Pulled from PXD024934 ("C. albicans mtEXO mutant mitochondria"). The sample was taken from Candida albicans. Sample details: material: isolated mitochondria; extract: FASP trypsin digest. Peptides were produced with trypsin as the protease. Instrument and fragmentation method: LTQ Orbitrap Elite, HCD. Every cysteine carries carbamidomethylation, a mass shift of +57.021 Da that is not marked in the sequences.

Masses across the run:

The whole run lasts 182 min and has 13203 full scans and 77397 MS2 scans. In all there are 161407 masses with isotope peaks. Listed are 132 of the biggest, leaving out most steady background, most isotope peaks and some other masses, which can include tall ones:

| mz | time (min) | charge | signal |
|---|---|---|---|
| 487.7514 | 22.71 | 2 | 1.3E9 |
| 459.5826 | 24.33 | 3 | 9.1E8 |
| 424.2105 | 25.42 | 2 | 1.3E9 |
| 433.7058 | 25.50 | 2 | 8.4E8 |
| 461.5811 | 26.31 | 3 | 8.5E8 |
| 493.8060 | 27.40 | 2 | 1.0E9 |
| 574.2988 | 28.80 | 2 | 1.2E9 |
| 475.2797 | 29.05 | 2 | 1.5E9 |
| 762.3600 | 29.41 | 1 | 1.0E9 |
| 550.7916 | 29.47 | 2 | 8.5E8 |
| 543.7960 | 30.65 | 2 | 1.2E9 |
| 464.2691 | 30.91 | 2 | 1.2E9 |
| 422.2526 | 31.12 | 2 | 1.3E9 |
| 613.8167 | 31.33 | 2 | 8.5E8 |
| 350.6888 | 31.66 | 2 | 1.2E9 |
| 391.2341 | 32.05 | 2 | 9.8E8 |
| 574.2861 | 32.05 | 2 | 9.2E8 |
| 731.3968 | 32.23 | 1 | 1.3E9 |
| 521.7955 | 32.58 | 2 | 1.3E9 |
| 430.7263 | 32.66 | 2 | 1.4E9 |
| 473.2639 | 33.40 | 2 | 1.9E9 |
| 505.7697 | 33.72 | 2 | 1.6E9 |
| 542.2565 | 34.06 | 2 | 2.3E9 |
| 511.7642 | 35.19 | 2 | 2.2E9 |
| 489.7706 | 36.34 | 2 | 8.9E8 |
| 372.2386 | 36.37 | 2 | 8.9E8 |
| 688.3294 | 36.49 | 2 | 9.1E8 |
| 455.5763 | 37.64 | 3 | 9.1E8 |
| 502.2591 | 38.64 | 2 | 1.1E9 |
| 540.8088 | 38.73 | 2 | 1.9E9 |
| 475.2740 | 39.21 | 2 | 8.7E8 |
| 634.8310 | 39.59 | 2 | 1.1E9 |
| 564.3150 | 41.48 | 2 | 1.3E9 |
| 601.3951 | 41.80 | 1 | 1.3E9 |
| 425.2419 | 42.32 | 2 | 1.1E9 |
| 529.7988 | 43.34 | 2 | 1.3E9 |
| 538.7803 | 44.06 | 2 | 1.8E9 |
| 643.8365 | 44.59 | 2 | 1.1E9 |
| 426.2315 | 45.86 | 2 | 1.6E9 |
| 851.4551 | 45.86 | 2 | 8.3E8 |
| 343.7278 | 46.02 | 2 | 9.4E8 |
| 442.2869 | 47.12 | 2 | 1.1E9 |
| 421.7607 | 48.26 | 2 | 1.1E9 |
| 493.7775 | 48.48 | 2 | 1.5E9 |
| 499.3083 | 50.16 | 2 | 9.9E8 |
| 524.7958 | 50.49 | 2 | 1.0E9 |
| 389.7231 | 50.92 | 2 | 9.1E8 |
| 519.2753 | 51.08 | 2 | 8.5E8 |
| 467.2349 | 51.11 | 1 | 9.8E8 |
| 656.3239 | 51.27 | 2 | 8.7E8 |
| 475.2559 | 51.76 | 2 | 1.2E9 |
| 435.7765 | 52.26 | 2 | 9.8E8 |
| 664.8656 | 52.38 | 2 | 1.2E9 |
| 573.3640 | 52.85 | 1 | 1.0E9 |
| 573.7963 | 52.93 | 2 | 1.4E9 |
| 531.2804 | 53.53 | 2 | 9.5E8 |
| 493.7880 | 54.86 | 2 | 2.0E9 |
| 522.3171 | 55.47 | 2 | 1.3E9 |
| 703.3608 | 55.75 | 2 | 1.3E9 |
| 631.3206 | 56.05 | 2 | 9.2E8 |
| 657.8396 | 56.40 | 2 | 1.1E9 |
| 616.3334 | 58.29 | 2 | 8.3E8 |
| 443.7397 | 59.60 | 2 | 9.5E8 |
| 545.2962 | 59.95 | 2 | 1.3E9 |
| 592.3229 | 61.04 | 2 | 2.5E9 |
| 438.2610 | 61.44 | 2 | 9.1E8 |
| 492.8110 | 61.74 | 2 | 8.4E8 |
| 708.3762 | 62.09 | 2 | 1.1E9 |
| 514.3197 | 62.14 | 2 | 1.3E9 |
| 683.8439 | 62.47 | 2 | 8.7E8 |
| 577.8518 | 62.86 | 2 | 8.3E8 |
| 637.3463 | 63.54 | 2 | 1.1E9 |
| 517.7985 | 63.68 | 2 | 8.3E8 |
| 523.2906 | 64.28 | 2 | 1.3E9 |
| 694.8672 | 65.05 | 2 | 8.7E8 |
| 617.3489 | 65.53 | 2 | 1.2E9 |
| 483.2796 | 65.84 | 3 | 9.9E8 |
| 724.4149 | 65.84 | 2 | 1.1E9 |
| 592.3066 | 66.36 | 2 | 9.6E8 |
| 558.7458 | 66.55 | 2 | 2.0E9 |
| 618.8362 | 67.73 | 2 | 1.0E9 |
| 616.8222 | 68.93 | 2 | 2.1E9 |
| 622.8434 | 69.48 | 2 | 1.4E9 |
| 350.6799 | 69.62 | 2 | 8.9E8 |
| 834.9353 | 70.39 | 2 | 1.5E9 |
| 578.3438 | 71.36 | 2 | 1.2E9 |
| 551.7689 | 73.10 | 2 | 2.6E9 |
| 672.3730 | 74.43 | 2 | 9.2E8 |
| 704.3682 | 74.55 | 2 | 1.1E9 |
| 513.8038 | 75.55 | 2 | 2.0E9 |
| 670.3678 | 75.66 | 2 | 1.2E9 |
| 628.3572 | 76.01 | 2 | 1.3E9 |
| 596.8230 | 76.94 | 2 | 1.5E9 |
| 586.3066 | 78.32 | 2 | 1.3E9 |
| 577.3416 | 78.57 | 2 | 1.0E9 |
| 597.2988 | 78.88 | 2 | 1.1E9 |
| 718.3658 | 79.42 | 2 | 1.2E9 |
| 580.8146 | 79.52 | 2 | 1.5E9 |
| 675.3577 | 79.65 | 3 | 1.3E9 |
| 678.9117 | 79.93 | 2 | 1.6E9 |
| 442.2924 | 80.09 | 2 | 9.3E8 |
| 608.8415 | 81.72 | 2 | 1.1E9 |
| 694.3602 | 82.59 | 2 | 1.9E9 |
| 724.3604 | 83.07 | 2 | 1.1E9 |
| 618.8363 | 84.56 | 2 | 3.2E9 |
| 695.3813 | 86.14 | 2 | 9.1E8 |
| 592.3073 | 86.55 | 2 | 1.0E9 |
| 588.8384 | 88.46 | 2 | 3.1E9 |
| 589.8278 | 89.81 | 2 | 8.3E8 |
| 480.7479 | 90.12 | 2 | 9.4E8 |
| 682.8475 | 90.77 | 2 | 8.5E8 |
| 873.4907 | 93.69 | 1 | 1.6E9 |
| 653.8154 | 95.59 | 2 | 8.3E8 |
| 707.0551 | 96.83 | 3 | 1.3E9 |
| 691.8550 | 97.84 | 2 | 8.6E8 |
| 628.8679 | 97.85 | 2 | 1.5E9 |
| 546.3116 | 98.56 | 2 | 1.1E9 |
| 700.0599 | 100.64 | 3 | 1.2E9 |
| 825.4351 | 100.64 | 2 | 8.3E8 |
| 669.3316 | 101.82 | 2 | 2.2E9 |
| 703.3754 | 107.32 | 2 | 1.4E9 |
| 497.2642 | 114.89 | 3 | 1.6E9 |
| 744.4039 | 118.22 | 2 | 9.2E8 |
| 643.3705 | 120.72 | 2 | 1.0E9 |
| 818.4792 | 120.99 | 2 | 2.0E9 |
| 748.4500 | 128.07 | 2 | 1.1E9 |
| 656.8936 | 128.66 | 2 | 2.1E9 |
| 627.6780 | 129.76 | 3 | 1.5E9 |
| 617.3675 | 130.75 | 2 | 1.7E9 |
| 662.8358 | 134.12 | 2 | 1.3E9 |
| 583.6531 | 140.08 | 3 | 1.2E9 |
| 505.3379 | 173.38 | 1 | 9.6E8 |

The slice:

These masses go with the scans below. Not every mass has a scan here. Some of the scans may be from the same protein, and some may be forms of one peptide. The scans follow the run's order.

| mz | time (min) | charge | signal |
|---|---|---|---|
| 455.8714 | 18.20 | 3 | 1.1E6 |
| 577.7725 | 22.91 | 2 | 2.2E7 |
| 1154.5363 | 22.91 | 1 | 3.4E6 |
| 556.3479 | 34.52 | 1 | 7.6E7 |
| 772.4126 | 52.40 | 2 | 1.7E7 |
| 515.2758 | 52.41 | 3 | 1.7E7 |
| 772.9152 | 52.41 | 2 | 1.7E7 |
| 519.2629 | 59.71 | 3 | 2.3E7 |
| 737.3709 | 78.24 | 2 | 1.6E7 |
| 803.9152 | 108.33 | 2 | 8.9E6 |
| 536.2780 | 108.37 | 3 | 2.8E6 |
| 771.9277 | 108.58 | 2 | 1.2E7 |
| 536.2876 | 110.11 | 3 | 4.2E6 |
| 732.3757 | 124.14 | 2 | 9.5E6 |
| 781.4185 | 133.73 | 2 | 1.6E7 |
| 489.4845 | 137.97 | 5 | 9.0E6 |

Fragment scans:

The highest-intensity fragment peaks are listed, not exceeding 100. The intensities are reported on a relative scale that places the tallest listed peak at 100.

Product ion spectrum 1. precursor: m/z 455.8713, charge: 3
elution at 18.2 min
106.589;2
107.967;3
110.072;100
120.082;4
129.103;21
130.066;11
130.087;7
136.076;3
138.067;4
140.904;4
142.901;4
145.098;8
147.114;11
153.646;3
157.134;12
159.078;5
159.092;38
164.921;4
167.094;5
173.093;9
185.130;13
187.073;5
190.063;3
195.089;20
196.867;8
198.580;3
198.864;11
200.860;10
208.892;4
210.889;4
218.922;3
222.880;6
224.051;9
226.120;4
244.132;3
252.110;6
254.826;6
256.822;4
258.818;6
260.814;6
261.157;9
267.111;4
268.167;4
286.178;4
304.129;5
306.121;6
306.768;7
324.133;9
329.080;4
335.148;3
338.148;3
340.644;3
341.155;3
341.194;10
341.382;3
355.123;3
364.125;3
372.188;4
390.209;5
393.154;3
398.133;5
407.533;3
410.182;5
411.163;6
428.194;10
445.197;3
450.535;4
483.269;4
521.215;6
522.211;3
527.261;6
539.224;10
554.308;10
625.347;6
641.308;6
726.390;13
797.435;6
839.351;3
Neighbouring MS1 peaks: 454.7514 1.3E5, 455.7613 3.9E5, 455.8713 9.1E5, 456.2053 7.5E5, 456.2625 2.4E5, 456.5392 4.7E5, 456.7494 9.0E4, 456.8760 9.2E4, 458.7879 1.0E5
Assignment: HGESQWNHENK (confidence 0.99)
Protein: Phosphoglycerate mutase (GPM2, Q59VM6)
Assignments: 110.072: imm. H | 159.092: imm. W | 129.103: y1-H2O | 195.089: b2 | 147.114: y1 | 539.224: b5 | 324.133: b3 | 261.157: y2 | 130.087: y1-NH3 | 527.261: y4 | 641.308: y5 | 411.163: b4 | 306.121: b3-H2O | 521.215: b5-H2O | 252.110: int(NH) | 167.094: a2 | 187.073: int(GE) | 159.078: int(GE-CO) | 267.111: int(HE) | 372.188: y3-H2O | 393.154: b4-H2O | 839.351: b7 | 244.132: y2-NH3

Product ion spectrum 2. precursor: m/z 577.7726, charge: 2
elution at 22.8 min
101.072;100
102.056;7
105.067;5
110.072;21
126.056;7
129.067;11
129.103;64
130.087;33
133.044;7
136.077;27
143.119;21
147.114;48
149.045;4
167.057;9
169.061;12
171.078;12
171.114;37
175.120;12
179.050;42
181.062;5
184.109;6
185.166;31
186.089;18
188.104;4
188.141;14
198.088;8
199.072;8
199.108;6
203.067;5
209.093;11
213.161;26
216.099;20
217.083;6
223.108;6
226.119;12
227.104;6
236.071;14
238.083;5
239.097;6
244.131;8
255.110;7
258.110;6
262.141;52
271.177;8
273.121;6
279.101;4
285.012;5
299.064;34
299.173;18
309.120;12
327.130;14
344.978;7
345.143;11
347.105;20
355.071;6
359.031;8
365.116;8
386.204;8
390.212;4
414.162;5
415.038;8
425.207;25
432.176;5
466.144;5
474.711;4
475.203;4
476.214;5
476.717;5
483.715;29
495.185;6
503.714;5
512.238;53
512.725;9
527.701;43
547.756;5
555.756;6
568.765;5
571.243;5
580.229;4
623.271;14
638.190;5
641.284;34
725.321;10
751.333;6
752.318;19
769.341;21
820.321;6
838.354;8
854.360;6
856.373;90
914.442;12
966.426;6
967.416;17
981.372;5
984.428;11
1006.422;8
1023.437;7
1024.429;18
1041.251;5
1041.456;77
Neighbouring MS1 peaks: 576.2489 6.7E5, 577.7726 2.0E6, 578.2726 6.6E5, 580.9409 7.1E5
Assignment: LGQSQESYDK (confidence 0.99)
Protein: Phosphoribosylaminoimidazole-succinocarboxamide synthase (ADE1, P43060)
Assignments: 101.072: imm. Q | 856.373: y7 | 1041.456: y9 | 129.103: y1-H2O | 512.238: y4 | 262.141: y2 | 147.114: y1 | 171.114: b2 | 641.284: y5 | 130.087: y1-NH3 | 483.715: y8-H2O(2+) | 136.077: imm. Y | 425.207: y3 | 769.341: y6 | 143.119: a2 | 216.099: int(QS) | 752.318: y6-NH3 | 299.173: b3 | 1024.429: y9-NH3 | 186.089: int(GQ) | 623.271: y5-H2O | 327.130: int(SQE-H2O) | 345.143: int(SQE) | 984.428: y8 | 271.177: a3 | 199.072: int(ES-H2O) | 244.131: y2-H2O | 198.088: int(QS-H2O) | 386.204: b4 | 1023.437: y9-H2O | 102.056: imm. E | 255.110: int(GQS-H2O) | 751.333: y6-H2O | 217.083: int(ES) | 258.110: int(QE) | 273.121: int(GQS) | 966.426: y8-H2O | 568.765: prec-H2O(2+) | 432.176: int(SQES) | 279.101: int(YD) | 188.104: int(QS-CO)

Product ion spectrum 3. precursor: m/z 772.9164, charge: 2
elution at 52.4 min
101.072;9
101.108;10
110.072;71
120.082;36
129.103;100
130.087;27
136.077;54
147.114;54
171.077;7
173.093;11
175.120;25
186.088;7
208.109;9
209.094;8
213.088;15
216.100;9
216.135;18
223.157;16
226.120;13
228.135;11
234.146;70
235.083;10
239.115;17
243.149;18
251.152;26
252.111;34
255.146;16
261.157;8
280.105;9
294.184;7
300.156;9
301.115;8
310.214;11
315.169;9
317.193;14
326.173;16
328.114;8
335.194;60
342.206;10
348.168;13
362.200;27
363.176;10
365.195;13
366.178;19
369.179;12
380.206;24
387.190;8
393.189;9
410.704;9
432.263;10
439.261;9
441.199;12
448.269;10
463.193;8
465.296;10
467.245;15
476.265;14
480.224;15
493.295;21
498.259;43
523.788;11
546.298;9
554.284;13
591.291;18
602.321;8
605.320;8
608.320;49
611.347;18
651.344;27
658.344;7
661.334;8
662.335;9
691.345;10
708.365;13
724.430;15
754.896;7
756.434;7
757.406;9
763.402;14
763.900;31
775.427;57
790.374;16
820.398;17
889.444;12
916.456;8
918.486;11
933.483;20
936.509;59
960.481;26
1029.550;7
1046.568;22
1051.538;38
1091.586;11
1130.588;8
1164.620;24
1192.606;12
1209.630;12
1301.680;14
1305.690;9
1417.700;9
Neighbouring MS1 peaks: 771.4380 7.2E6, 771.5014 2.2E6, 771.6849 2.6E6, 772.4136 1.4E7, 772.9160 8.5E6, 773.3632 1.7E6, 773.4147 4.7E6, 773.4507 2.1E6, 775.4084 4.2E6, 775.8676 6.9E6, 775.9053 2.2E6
Assignment: KNHLDPDILYTSK at M+1 (confidence 0.99)
Protein: Phosphoglycerate mutase (GPM2, Q59VM6)
Assignments: 129.103: y1-H2O | 110.072: imm. H | 234.146: y2 | 335.194: y3 | 936.509: y8 | 147.114: y1 | 136.077: imm. Y | 608.320: b5 | 498.259: y4 | 1051.538: y9 | 252.111: int(NH) | 763.900: prec-NH3(2+) | 651.344: y11(2+) | 130.087: y1-NH3 | 251.152: int(HL) | 1164.620: y10 | 380.206: b3 | 1046.568: b9 | 493.295: b4 | 933.483: b8 | 366.178: int(HLD) | 611.347: y5 | 591.291: b5-NH3 | 216.135: y2-H2O | 243.149: b2 | 820.398: b7 | 223.157: int(HL-CO) | 326.173: int(LDP) | 724.430: y6 | 467.245: b8(2+) | 213.088: int(DP) | 480.224: int(NHLD) | 476.265: b4-NH3 | 1301.680: y11 | 763.402: prec-H2O(2+) | 226.120: b2-NH3 | 365.195: int(NHL) | 708.365: y12(2+) | 1209.630: b10 | 1192.606: b10-NH3 | 441.199: int(LDPD) | 523.788: b9(2+) | 101.108: a1 | 465.296: a4 | 342.206: int(DIL) | 363.176: b3-NH3 | 410.704: b7(2+) | 602.321: int(PDILY) | 916.456: b8-NH3 | 328.114: int(DPD) | 605.320: b10(2+) | 1029.550: b9-NH3

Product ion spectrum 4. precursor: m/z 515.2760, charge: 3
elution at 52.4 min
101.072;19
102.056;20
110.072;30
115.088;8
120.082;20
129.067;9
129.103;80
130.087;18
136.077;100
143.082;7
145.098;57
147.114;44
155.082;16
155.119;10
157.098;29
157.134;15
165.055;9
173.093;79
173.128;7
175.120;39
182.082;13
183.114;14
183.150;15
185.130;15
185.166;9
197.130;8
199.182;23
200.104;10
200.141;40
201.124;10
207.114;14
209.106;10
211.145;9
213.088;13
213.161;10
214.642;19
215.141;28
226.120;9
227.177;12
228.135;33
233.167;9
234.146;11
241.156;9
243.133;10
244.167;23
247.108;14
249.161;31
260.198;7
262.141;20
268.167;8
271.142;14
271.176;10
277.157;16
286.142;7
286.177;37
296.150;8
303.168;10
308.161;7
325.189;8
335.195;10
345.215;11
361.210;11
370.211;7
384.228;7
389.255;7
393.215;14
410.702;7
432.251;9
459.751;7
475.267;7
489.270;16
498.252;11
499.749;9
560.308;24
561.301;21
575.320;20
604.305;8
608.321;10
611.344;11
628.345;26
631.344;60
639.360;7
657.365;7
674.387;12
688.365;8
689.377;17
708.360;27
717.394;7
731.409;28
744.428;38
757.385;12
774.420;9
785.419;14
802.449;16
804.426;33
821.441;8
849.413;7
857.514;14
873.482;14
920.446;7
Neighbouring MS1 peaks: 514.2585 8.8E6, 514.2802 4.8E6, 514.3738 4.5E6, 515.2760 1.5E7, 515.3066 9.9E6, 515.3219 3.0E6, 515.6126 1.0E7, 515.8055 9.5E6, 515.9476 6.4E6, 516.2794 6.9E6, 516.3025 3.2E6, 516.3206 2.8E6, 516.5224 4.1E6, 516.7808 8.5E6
Assignment: KNHLDPDILYTSK (confidence 0.99)
Protein: Phosphoglycerate mutase (GPM2, Q59VM6)
Assignments: 136.077: imm. Y | 129.103: y1-H2O | 147.114: y1 | 110.072: imm. H | 708.360: y12(2+) | 130.087: y1-NH3 | 498.252: y4 | 234.146: y2 | 611.344: y5 | 608.321: b5 | 335.195: y3 | 226.120: b2-NH3 | 821.441: y7-H2O | 296.150: b5-NH3(2+) | 459.751: y8-H2O(2+) | 410.702: b7(2+)
Likely co-fragmented peptide: TALLAAGAVDK, 2+, precursor 515.31. Ions: 173.093: b2 | 262.141: y2 | 286.177: b3 | 361.210: y3 | 432.251: y4 | 489.270: y5 | 560.308: y6 | 631.344: y7 | 744.428: y8 | 857.514: y9

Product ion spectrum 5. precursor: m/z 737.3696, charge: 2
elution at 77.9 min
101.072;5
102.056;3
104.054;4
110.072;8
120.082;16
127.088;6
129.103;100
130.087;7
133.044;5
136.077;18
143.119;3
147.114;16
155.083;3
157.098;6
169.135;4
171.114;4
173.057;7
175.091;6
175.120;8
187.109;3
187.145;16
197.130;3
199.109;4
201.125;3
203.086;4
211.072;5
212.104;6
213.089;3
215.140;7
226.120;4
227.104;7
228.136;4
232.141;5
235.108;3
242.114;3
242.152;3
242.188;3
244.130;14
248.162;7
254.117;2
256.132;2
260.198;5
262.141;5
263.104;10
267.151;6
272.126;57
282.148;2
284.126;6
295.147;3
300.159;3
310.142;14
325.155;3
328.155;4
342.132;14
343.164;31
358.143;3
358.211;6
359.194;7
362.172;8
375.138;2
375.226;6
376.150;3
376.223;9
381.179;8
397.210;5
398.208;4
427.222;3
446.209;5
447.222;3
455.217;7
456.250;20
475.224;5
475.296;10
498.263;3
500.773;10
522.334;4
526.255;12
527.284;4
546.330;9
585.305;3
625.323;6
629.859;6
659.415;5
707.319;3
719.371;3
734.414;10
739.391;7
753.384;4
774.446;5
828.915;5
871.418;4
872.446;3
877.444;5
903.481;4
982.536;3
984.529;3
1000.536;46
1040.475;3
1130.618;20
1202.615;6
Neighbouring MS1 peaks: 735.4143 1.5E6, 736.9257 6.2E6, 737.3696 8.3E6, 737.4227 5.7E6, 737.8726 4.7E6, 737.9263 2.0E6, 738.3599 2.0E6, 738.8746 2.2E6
Assignment: DGVAMPEDIAVQTK (confidence 0.99)
Protein: Phosphoribosylaminoimidazole-succinocarboxamide synthase (ADE1, P43060)
Assignments: 129.103: y1-H2O | 272.126: b3 | 1000.536: y9 | 343.164: b4 | 147.114: y1 | 244.130: a3 | 342.132: int(PED) | 526.255: int(PEDIA) | 475.296: y4 | 500.773: y9(2+) | 376.223: y3 | 546.330: y5 | 248.162: y2 | 359.194: y3-NH3 | 455.217: int(PEDI) | 130.087: y1-NH3 | 173.057: b2 | 625.323: int(PEDIAV) | 1202.615: y11 | 358.211: y3-H2O | 101.072: imm. Q | 659.415: y6 | 774.446: y7 | 228.136: int(GVA) | 104.054: imm. M | 903.481: y8 | 102.056: imm. E | 358.143: int(MPE) | 300.159: int(DIA) | 325.155: b4-H2O | 982.536: y9-H2O | 254.117: b3-H2O

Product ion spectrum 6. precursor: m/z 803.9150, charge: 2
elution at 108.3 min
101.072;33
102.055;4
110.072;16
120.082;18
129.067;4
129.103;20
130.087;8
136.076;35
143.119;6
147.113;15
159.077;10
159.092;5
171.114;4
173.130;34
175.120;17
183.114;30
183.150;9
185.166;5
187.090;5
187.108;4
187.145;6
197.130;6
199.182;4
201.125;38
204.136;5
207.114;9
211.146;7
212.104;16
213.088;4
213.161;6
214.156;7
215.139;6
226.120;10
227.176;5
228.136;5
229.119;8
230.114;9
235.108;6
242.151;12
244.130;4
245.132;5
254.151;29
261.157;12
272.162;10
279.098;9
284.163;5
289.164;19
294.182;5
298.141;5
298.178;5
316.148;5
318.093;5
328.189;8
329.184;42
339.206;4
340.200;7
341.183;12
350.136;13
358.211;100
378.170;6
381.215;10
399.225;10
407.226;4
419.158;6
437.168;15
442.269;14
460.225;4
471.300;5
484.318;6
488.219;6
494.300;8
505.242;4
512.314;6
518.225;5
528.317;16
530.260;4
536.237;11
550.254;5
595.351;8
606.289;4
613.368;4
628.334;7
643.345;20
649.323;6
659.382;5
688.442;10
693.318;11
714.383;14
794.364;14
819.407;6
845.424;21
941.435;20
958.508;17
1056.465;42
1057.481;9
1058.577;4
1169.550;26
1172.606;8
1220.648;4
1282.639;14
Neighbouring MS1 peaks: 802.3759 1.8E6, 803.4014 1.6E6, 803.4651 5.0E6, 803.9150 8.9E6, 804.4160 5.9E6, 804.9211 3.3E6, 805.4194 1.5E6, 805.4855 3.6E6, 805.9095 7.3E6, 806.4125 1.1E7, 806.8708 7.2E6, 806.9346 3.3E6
Assignment: ISAYDVIMAN[Deamidated]GIPNK (confidence 0.99)
Protein: Phosphoribosylaminoimidazole-succinocarboxamide synthase (ADE1, P43060)
Assignments: 358.211: y3 | 201.125: b2 | 136.076: imm. Y | 173.130: a2 | 183.114: b2-H2O | 254.151: b3-H2O | 845.424: y8 | 643.345: y6 | 129.103: y1-H2O | 958.508: y9 | 528.317: y5 | 437.168: int(SAYD) | 147.113: y1 | 714.383: y7 | 350.136: int(AYD) | 341.183: y3-NH3 | 261.157: y2 | 272.162: b3 | 328.189: int(DVI) | 1172.606: y11 | 130.087: y1-NH3 | 340.200: y3-H2O | 378.170: int(YDV) | 649.323: b6 | 550.254: b5 | 471.300: y4 | 244.130: y2-NH3

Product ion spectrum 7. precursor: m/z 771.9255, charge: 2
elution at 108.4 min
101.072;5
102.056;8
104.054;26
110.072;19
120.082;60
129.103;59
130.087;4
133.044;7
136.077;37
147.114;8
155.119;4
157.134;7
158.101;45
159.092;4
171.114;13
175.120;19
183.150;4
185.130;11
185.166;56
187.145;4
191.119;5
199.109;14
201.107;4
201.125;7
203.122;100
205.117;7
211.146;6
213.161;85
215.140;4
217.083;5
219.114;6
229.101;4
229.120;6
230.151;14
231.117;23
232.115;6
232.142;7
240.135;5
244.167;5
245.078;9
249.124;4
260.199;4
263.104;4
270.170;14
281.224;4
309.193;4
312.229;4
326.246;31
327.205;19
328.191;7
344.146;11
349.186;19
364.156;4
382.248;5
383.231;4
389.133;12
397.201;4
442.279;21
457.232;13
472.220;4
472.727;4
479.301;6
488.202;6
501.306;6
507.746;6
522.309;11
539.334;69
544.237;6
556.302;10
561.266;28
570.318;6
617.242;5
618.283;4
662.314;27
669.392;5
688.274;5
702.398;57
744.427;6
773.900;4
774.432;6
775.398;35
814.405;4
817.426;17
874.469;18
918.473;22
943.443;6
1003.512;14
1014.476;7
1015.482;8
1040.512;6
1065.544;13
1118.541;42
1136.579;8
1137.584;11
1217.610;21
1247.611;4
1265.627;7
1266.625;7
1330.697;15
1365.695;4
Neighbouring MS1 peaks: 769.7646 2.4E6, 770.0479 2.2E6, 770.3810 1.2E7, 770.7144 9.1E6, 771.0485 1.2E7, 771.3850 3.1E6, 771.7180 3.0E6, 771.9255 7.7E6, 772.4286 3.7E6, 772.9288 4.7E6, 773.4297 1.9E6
Assignment: IVLVDEVLTPDSSR (confidence 0.99)
Protein: Phosphoribosylaminoimidazole-succinocarboxamide synthase (ADE1, P43060)
Assignments: 213.161: b2 | 185.166: a2 | 1118.541: y10 | 775.398: y7 | 326.246: b3 | 561.266: y5 | 662.314: y6 | 1217.610: y11 | 175.120: y1 | 349.186: y3 | 874.469: y8 | 1330.697: y12 | 1003.512: y9 | 457.232: int(LVDE) | 344.146: int(VDE) | 102.056: imm. E | 328.191: int(LVD) | 544.237: y5-NH3 | 669.392: b6 | 312.229: int(VLV)
Likely co-fragmented peptide: MVPTKPMCVEAFTDYPPLGR, 3+, precursor 770.38. Ions: 231.117: b2 | 232.142: y2 | 442.279: y4 | 539.334: y5 | 702.398: y6 | 817.426: y7 | 918.473: y8 | 1065.544: y9 | 1136.579: y10 | 1265.627: y11

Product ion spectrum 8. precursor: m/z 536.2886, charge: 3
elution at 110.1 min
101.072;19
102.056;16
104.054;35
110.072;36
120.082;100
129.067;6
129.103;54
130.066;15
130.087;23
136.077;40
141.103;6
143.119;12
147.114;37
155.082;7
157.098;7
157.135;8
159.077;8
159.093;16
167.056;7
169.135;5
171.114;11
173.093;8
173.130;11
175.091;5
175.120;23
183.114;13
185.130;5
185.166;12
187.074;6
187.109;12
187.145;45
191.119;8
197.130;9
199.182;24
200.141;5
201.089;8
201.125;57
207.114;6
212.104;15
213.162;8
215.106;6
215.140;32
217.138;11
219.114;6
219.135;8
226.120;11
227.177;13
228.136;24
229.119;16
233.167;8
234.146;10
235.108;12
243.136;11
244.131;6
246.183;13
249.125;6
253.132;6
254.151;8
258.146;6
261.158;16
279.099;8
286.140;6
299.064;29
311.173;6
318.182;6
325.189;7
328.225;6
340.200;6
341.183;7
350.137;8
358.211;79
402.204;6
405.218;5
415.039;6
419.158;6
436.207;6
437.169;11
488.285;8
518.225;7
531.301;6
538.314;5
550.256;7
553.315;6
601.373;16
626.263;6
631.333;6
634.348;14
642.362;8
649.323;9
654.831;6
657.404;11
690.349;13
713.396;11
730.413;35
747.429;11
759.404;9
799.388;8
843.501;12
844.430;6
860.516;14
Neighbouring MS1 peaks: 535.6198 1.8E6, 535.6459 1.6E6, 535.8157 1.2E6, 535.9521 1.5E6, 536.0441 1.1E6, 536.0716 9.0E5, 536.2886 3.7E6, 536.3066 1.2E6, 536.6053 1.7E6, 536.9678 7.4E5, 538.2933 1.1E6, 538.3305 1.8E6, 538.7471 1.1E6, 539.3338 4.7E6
Assignment: ISAYDVIMANGIPNK at M+1 (confidence 0.99)
Protein: Phosphoribosylaminoimidazole-succinocarboxamide synthase (ADE1, P43060)
Assignments: 358.211: y3 | 201.125: b2 | 129.103: y1-H2O | 136.077: imm. Y | 147.114: y1 | 104.054: imm. M | 130.087: y1-NH3 | 261.158: y2 | 183.114: b2-H2O | 713.396: y7 | 173.130: a2 | 437.169: int(SAYD) | 649.323: b6 | 642.362: y6 | 254.151: b3-H2O | 350.137: int(AYD) | 341.183: y3-NH3 | 325.189: int(IPN) | 550.256: b5 | 340.200: y3-H2O | 844.430: y8 | 244.131: y2-NH3

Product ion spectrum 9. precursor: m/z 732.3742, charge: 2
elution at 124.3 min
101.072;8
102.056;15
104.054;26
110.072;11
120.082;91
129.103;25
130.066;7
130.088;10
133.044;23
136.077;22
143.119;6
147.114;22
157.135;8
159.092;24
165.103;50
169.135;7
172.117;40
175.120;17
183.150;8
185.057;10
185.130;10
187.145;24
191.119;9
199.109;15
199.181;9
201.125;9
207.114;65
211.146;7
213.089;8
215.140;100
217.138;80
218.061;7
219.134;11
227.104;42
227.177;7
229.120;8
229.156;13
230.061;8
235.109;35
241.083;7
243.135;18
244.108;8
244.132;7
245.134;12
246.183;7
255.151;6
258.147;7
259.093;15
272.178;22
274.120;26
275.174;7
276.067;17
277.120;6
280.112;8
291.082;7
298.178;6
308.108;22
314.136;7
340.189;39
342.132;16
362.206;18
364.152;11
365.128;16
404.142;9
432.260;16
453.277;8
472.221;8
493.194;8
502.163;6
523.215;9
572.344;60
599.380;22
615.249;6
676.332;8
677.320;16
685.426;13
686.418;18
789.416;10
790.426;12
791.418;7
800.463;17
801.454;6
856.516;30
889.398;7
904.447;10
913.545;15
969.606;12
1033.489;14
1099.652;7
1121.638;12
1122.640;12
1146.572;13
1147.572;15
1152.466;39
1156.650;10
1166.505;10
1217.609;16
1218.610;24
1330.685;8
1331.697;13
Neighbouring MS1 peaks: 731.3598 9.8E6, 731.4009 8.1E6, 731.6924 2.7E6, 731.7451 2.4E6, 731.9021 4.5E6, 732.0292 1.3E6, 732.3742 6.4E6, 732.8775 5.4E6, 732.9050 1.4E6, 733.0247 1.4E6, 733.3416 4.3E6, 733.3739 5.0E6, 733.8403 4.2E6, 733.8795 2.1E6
Assignment: FCGWIDIPLSQK (confidence 0.99)
Protein: Phosphoglycerate mutase (GPM2, Q59VM6)
Assignments: 120.082: imm. F | 572.344: y5 | 129.103: y1-H2O | 159.092: imm. W | 133.044: imm. C(cam) | 147.114: y1 | 308.108: b2 | 362.206: y3 | 800.463: y7 | 365.128: b3 | 913.545: y8 | 685.426: y6 | 1156.650: y10 | 130.088: y1-NH3 | 101.072: imm. Q | 280.112: a2 | 275.174: y2 | 258.147: y2-NH3
Likely co-fragmented peptide: SFEELGLSPELLK, 2+, precursor 731.40. Ions: 235.109: b2 | 364.152: b3 | 493.194: b4 | 599.380: y5 | 686.418: y6 | 856.516: y8 | 969.606: y9

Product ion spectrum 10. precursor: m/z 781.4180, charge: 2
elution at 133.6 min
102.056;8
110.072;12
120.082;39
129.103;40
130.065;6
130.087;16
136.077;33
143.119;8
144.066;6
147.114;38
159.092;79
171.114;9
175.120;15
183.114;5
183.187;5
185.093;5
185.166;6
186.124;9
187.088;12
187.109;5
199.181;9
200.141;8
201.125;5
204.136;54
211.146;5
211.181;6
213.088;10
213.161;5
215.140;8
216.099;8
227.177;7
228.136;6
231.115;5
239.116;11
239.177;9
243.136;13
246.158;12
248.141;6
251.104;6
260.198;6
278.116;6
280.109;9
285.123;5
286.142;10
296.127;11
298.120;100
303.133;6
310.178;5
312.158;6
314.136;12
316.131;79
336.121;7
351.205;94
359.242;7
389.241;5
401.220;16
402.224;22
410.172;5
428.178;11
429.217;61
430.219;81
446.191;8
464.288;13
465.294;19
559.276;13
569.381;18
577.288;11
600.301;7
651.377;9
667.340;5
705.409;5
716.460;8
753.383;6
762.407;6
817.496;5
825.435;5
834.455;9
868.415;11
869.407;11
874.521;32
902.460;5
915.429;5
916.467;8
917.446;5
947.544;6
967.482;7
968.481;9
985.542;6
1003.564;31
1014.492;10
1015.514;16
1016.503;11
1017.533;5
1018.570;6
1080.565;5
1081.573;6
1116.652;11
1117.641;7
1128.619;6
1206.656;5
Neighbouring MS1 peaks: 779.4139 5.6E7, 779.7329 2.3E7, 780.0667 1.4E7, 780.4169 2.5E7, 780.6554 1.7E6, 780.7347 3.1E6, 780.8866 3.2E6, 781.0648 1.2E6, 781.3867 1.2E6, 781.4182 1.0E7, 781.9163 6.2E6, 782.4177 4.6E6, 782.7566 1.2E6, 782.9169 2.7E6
Assignment: [Acetyl]-TSTNLEGTFPLIAR (confidence 0.99)
Protein: Phosphoribosylaminoimidazole-succinocarboxamide synthase (ADE1, P43060)
Assignments: 120.082: imm. F | 874.521: y8 | 1003.564: y9 | 569.381: y5 | 175.120: y1 | 559.276: b5 | 314.136: b3-H2O | 246.158: y2 | 1116.652: y10 | 428.178: b4-H2O | 213.088: b2-H2O | 102.056: imm. E | 446.191: b4 | 359.242: y3 | 144.066: b1 | 817.496: y7

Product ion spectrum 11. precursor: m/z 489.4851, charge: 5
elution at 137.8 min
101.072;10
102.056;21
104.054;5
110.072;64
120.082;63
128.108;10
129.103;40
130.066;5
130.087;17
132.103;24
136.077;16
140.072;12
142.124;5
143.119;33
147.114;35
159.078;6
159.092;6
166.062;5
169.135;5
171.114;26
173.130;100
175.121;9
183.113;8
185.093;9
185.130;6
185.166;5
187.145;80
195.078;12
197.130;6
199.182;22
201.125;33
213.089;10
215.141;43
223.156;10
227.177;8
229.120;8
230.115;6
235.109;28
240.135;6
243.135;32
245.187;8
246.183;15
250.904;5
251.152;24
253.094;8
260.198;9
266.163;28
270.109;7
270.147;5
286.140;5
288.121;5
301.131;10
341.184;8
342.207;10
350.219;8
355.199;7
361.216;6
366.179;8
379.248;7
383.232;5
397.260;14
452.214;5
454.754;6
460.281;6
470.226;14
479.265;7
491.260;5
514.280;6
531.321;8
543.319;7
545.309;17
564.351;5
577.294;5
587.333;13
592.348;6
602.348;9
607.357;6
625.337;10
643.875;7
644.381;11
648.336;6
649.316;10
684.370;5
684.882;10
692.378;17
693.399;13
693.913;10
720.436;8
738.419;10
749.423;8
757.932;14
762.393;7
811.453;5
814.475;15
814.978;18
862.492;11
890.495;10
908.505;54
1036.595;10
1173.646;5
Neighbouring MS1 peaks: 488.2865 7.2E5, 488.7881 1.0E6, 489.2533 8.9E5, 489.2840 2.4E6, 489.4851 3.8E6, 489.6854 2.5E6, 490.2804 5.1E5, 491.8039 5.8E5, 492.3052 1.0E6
Assignment: SIETGLTILEVLHKPWIDHIK at M+1 (confidence 0.99)
Protein: Phosphoglycerate mutase (GPM2, Q59VM6)
Assignments: 173.130: a2 | 110.072: imm. H | 908.505: y7 | 129.103: y1-H2O | 147.114: y1 | 201.125: b2 | 102.056: imm. E | 814.978: y13(2+)+i | 130.087: y1-NH3 | 814.475: y13(2+) | 397.260: y3 | 757.932: y12(2+) | 470.226: b5-H2O | 587.333: y9(2+) | 644.381: b17(3+) | 890.495: y7-H2O | 342.207: int(LEV) | 649.316: int(PWIDH) | 1036.595: y8 | 260.198: y2 | 366.179: int(IDH) | 183.113: b2-H2O | 350.219: int(VLH) | 749.423: y12-NH3(2+) | 762.393: int(PWIDHI) | 543.319: y13(3+) | 479.265: int(EVLH) | 270.109: int(ETG-H2O) | 643.875: y10(2+) | 379.248: y3-H2O | 159.092: imm. W | 607.357: y5-H2O | 454.754: y7(2+) | 811.453: y6 | 288.121: int(ETG)

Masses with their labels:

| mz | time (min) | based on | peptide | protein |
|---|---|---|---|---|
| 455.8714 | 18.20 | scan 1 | HGESQWNHENK | GPM2 |
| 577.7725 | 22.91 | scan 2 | LGQSQESYDK | ADE1 |
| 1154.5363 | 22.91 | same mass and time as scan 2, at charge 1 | LGQSQESYDK | ADE1 |
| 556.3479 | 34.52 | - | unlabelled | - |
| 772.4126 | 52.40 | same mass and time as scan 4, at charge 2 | KNHLDPDILYTSK | GPM2 |
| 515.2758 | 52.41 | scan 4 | KNHLDPDILYTSK | GPM2 |
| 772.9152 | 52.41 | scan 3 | KNHLDPDILYTSK at M+1 | GPM2 |
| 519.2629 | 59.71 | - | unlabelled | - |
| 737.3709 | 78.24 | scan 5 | DGVAMPEDIAVQTK | ADE1 |
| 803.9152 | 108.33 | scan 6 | ISAYDVIMAN[Deamidated]GIPNK | ADE1 |
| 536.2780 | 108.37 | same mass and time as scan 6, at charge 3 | ISAYDVIMAN[Deamidated]GIPNK | ADE1 |
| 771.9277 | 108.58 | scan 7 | IVLVDEVLTPDSSR | ADE1 |
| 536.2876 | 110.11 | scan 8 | ISAYDVIMANGIPNK at M+1 | ADE1 |
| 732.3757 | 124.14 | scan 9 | FCGWIDIPLSQK | GPM2 |
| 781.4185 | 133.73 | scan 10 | [Acetyl]-TSTNLEGTFPLIAR | ADE1 |
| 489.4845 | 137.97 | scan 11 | SIETGLTILEVLHKPWIDHIK at M+1 | GPM2 |

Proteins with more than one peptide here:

- Scans 1, 3, 4, 9 and 11: 4 peptides of Phosphoglycerate mutase (GPM2, Q59VM6). These scans cover residues 11-33, 47-59 and 63-83 of its 261 residues.
- Scans 2, 5, 6, 7, 8 and 10: 5 peptides of Phosphoribosylaminoimidazole-succinocarboxamide synthase (ADE1, P43060). These scans cover residues 2-15, 37-51, 214-227, 236-245 and 261-274 of its 291 residues.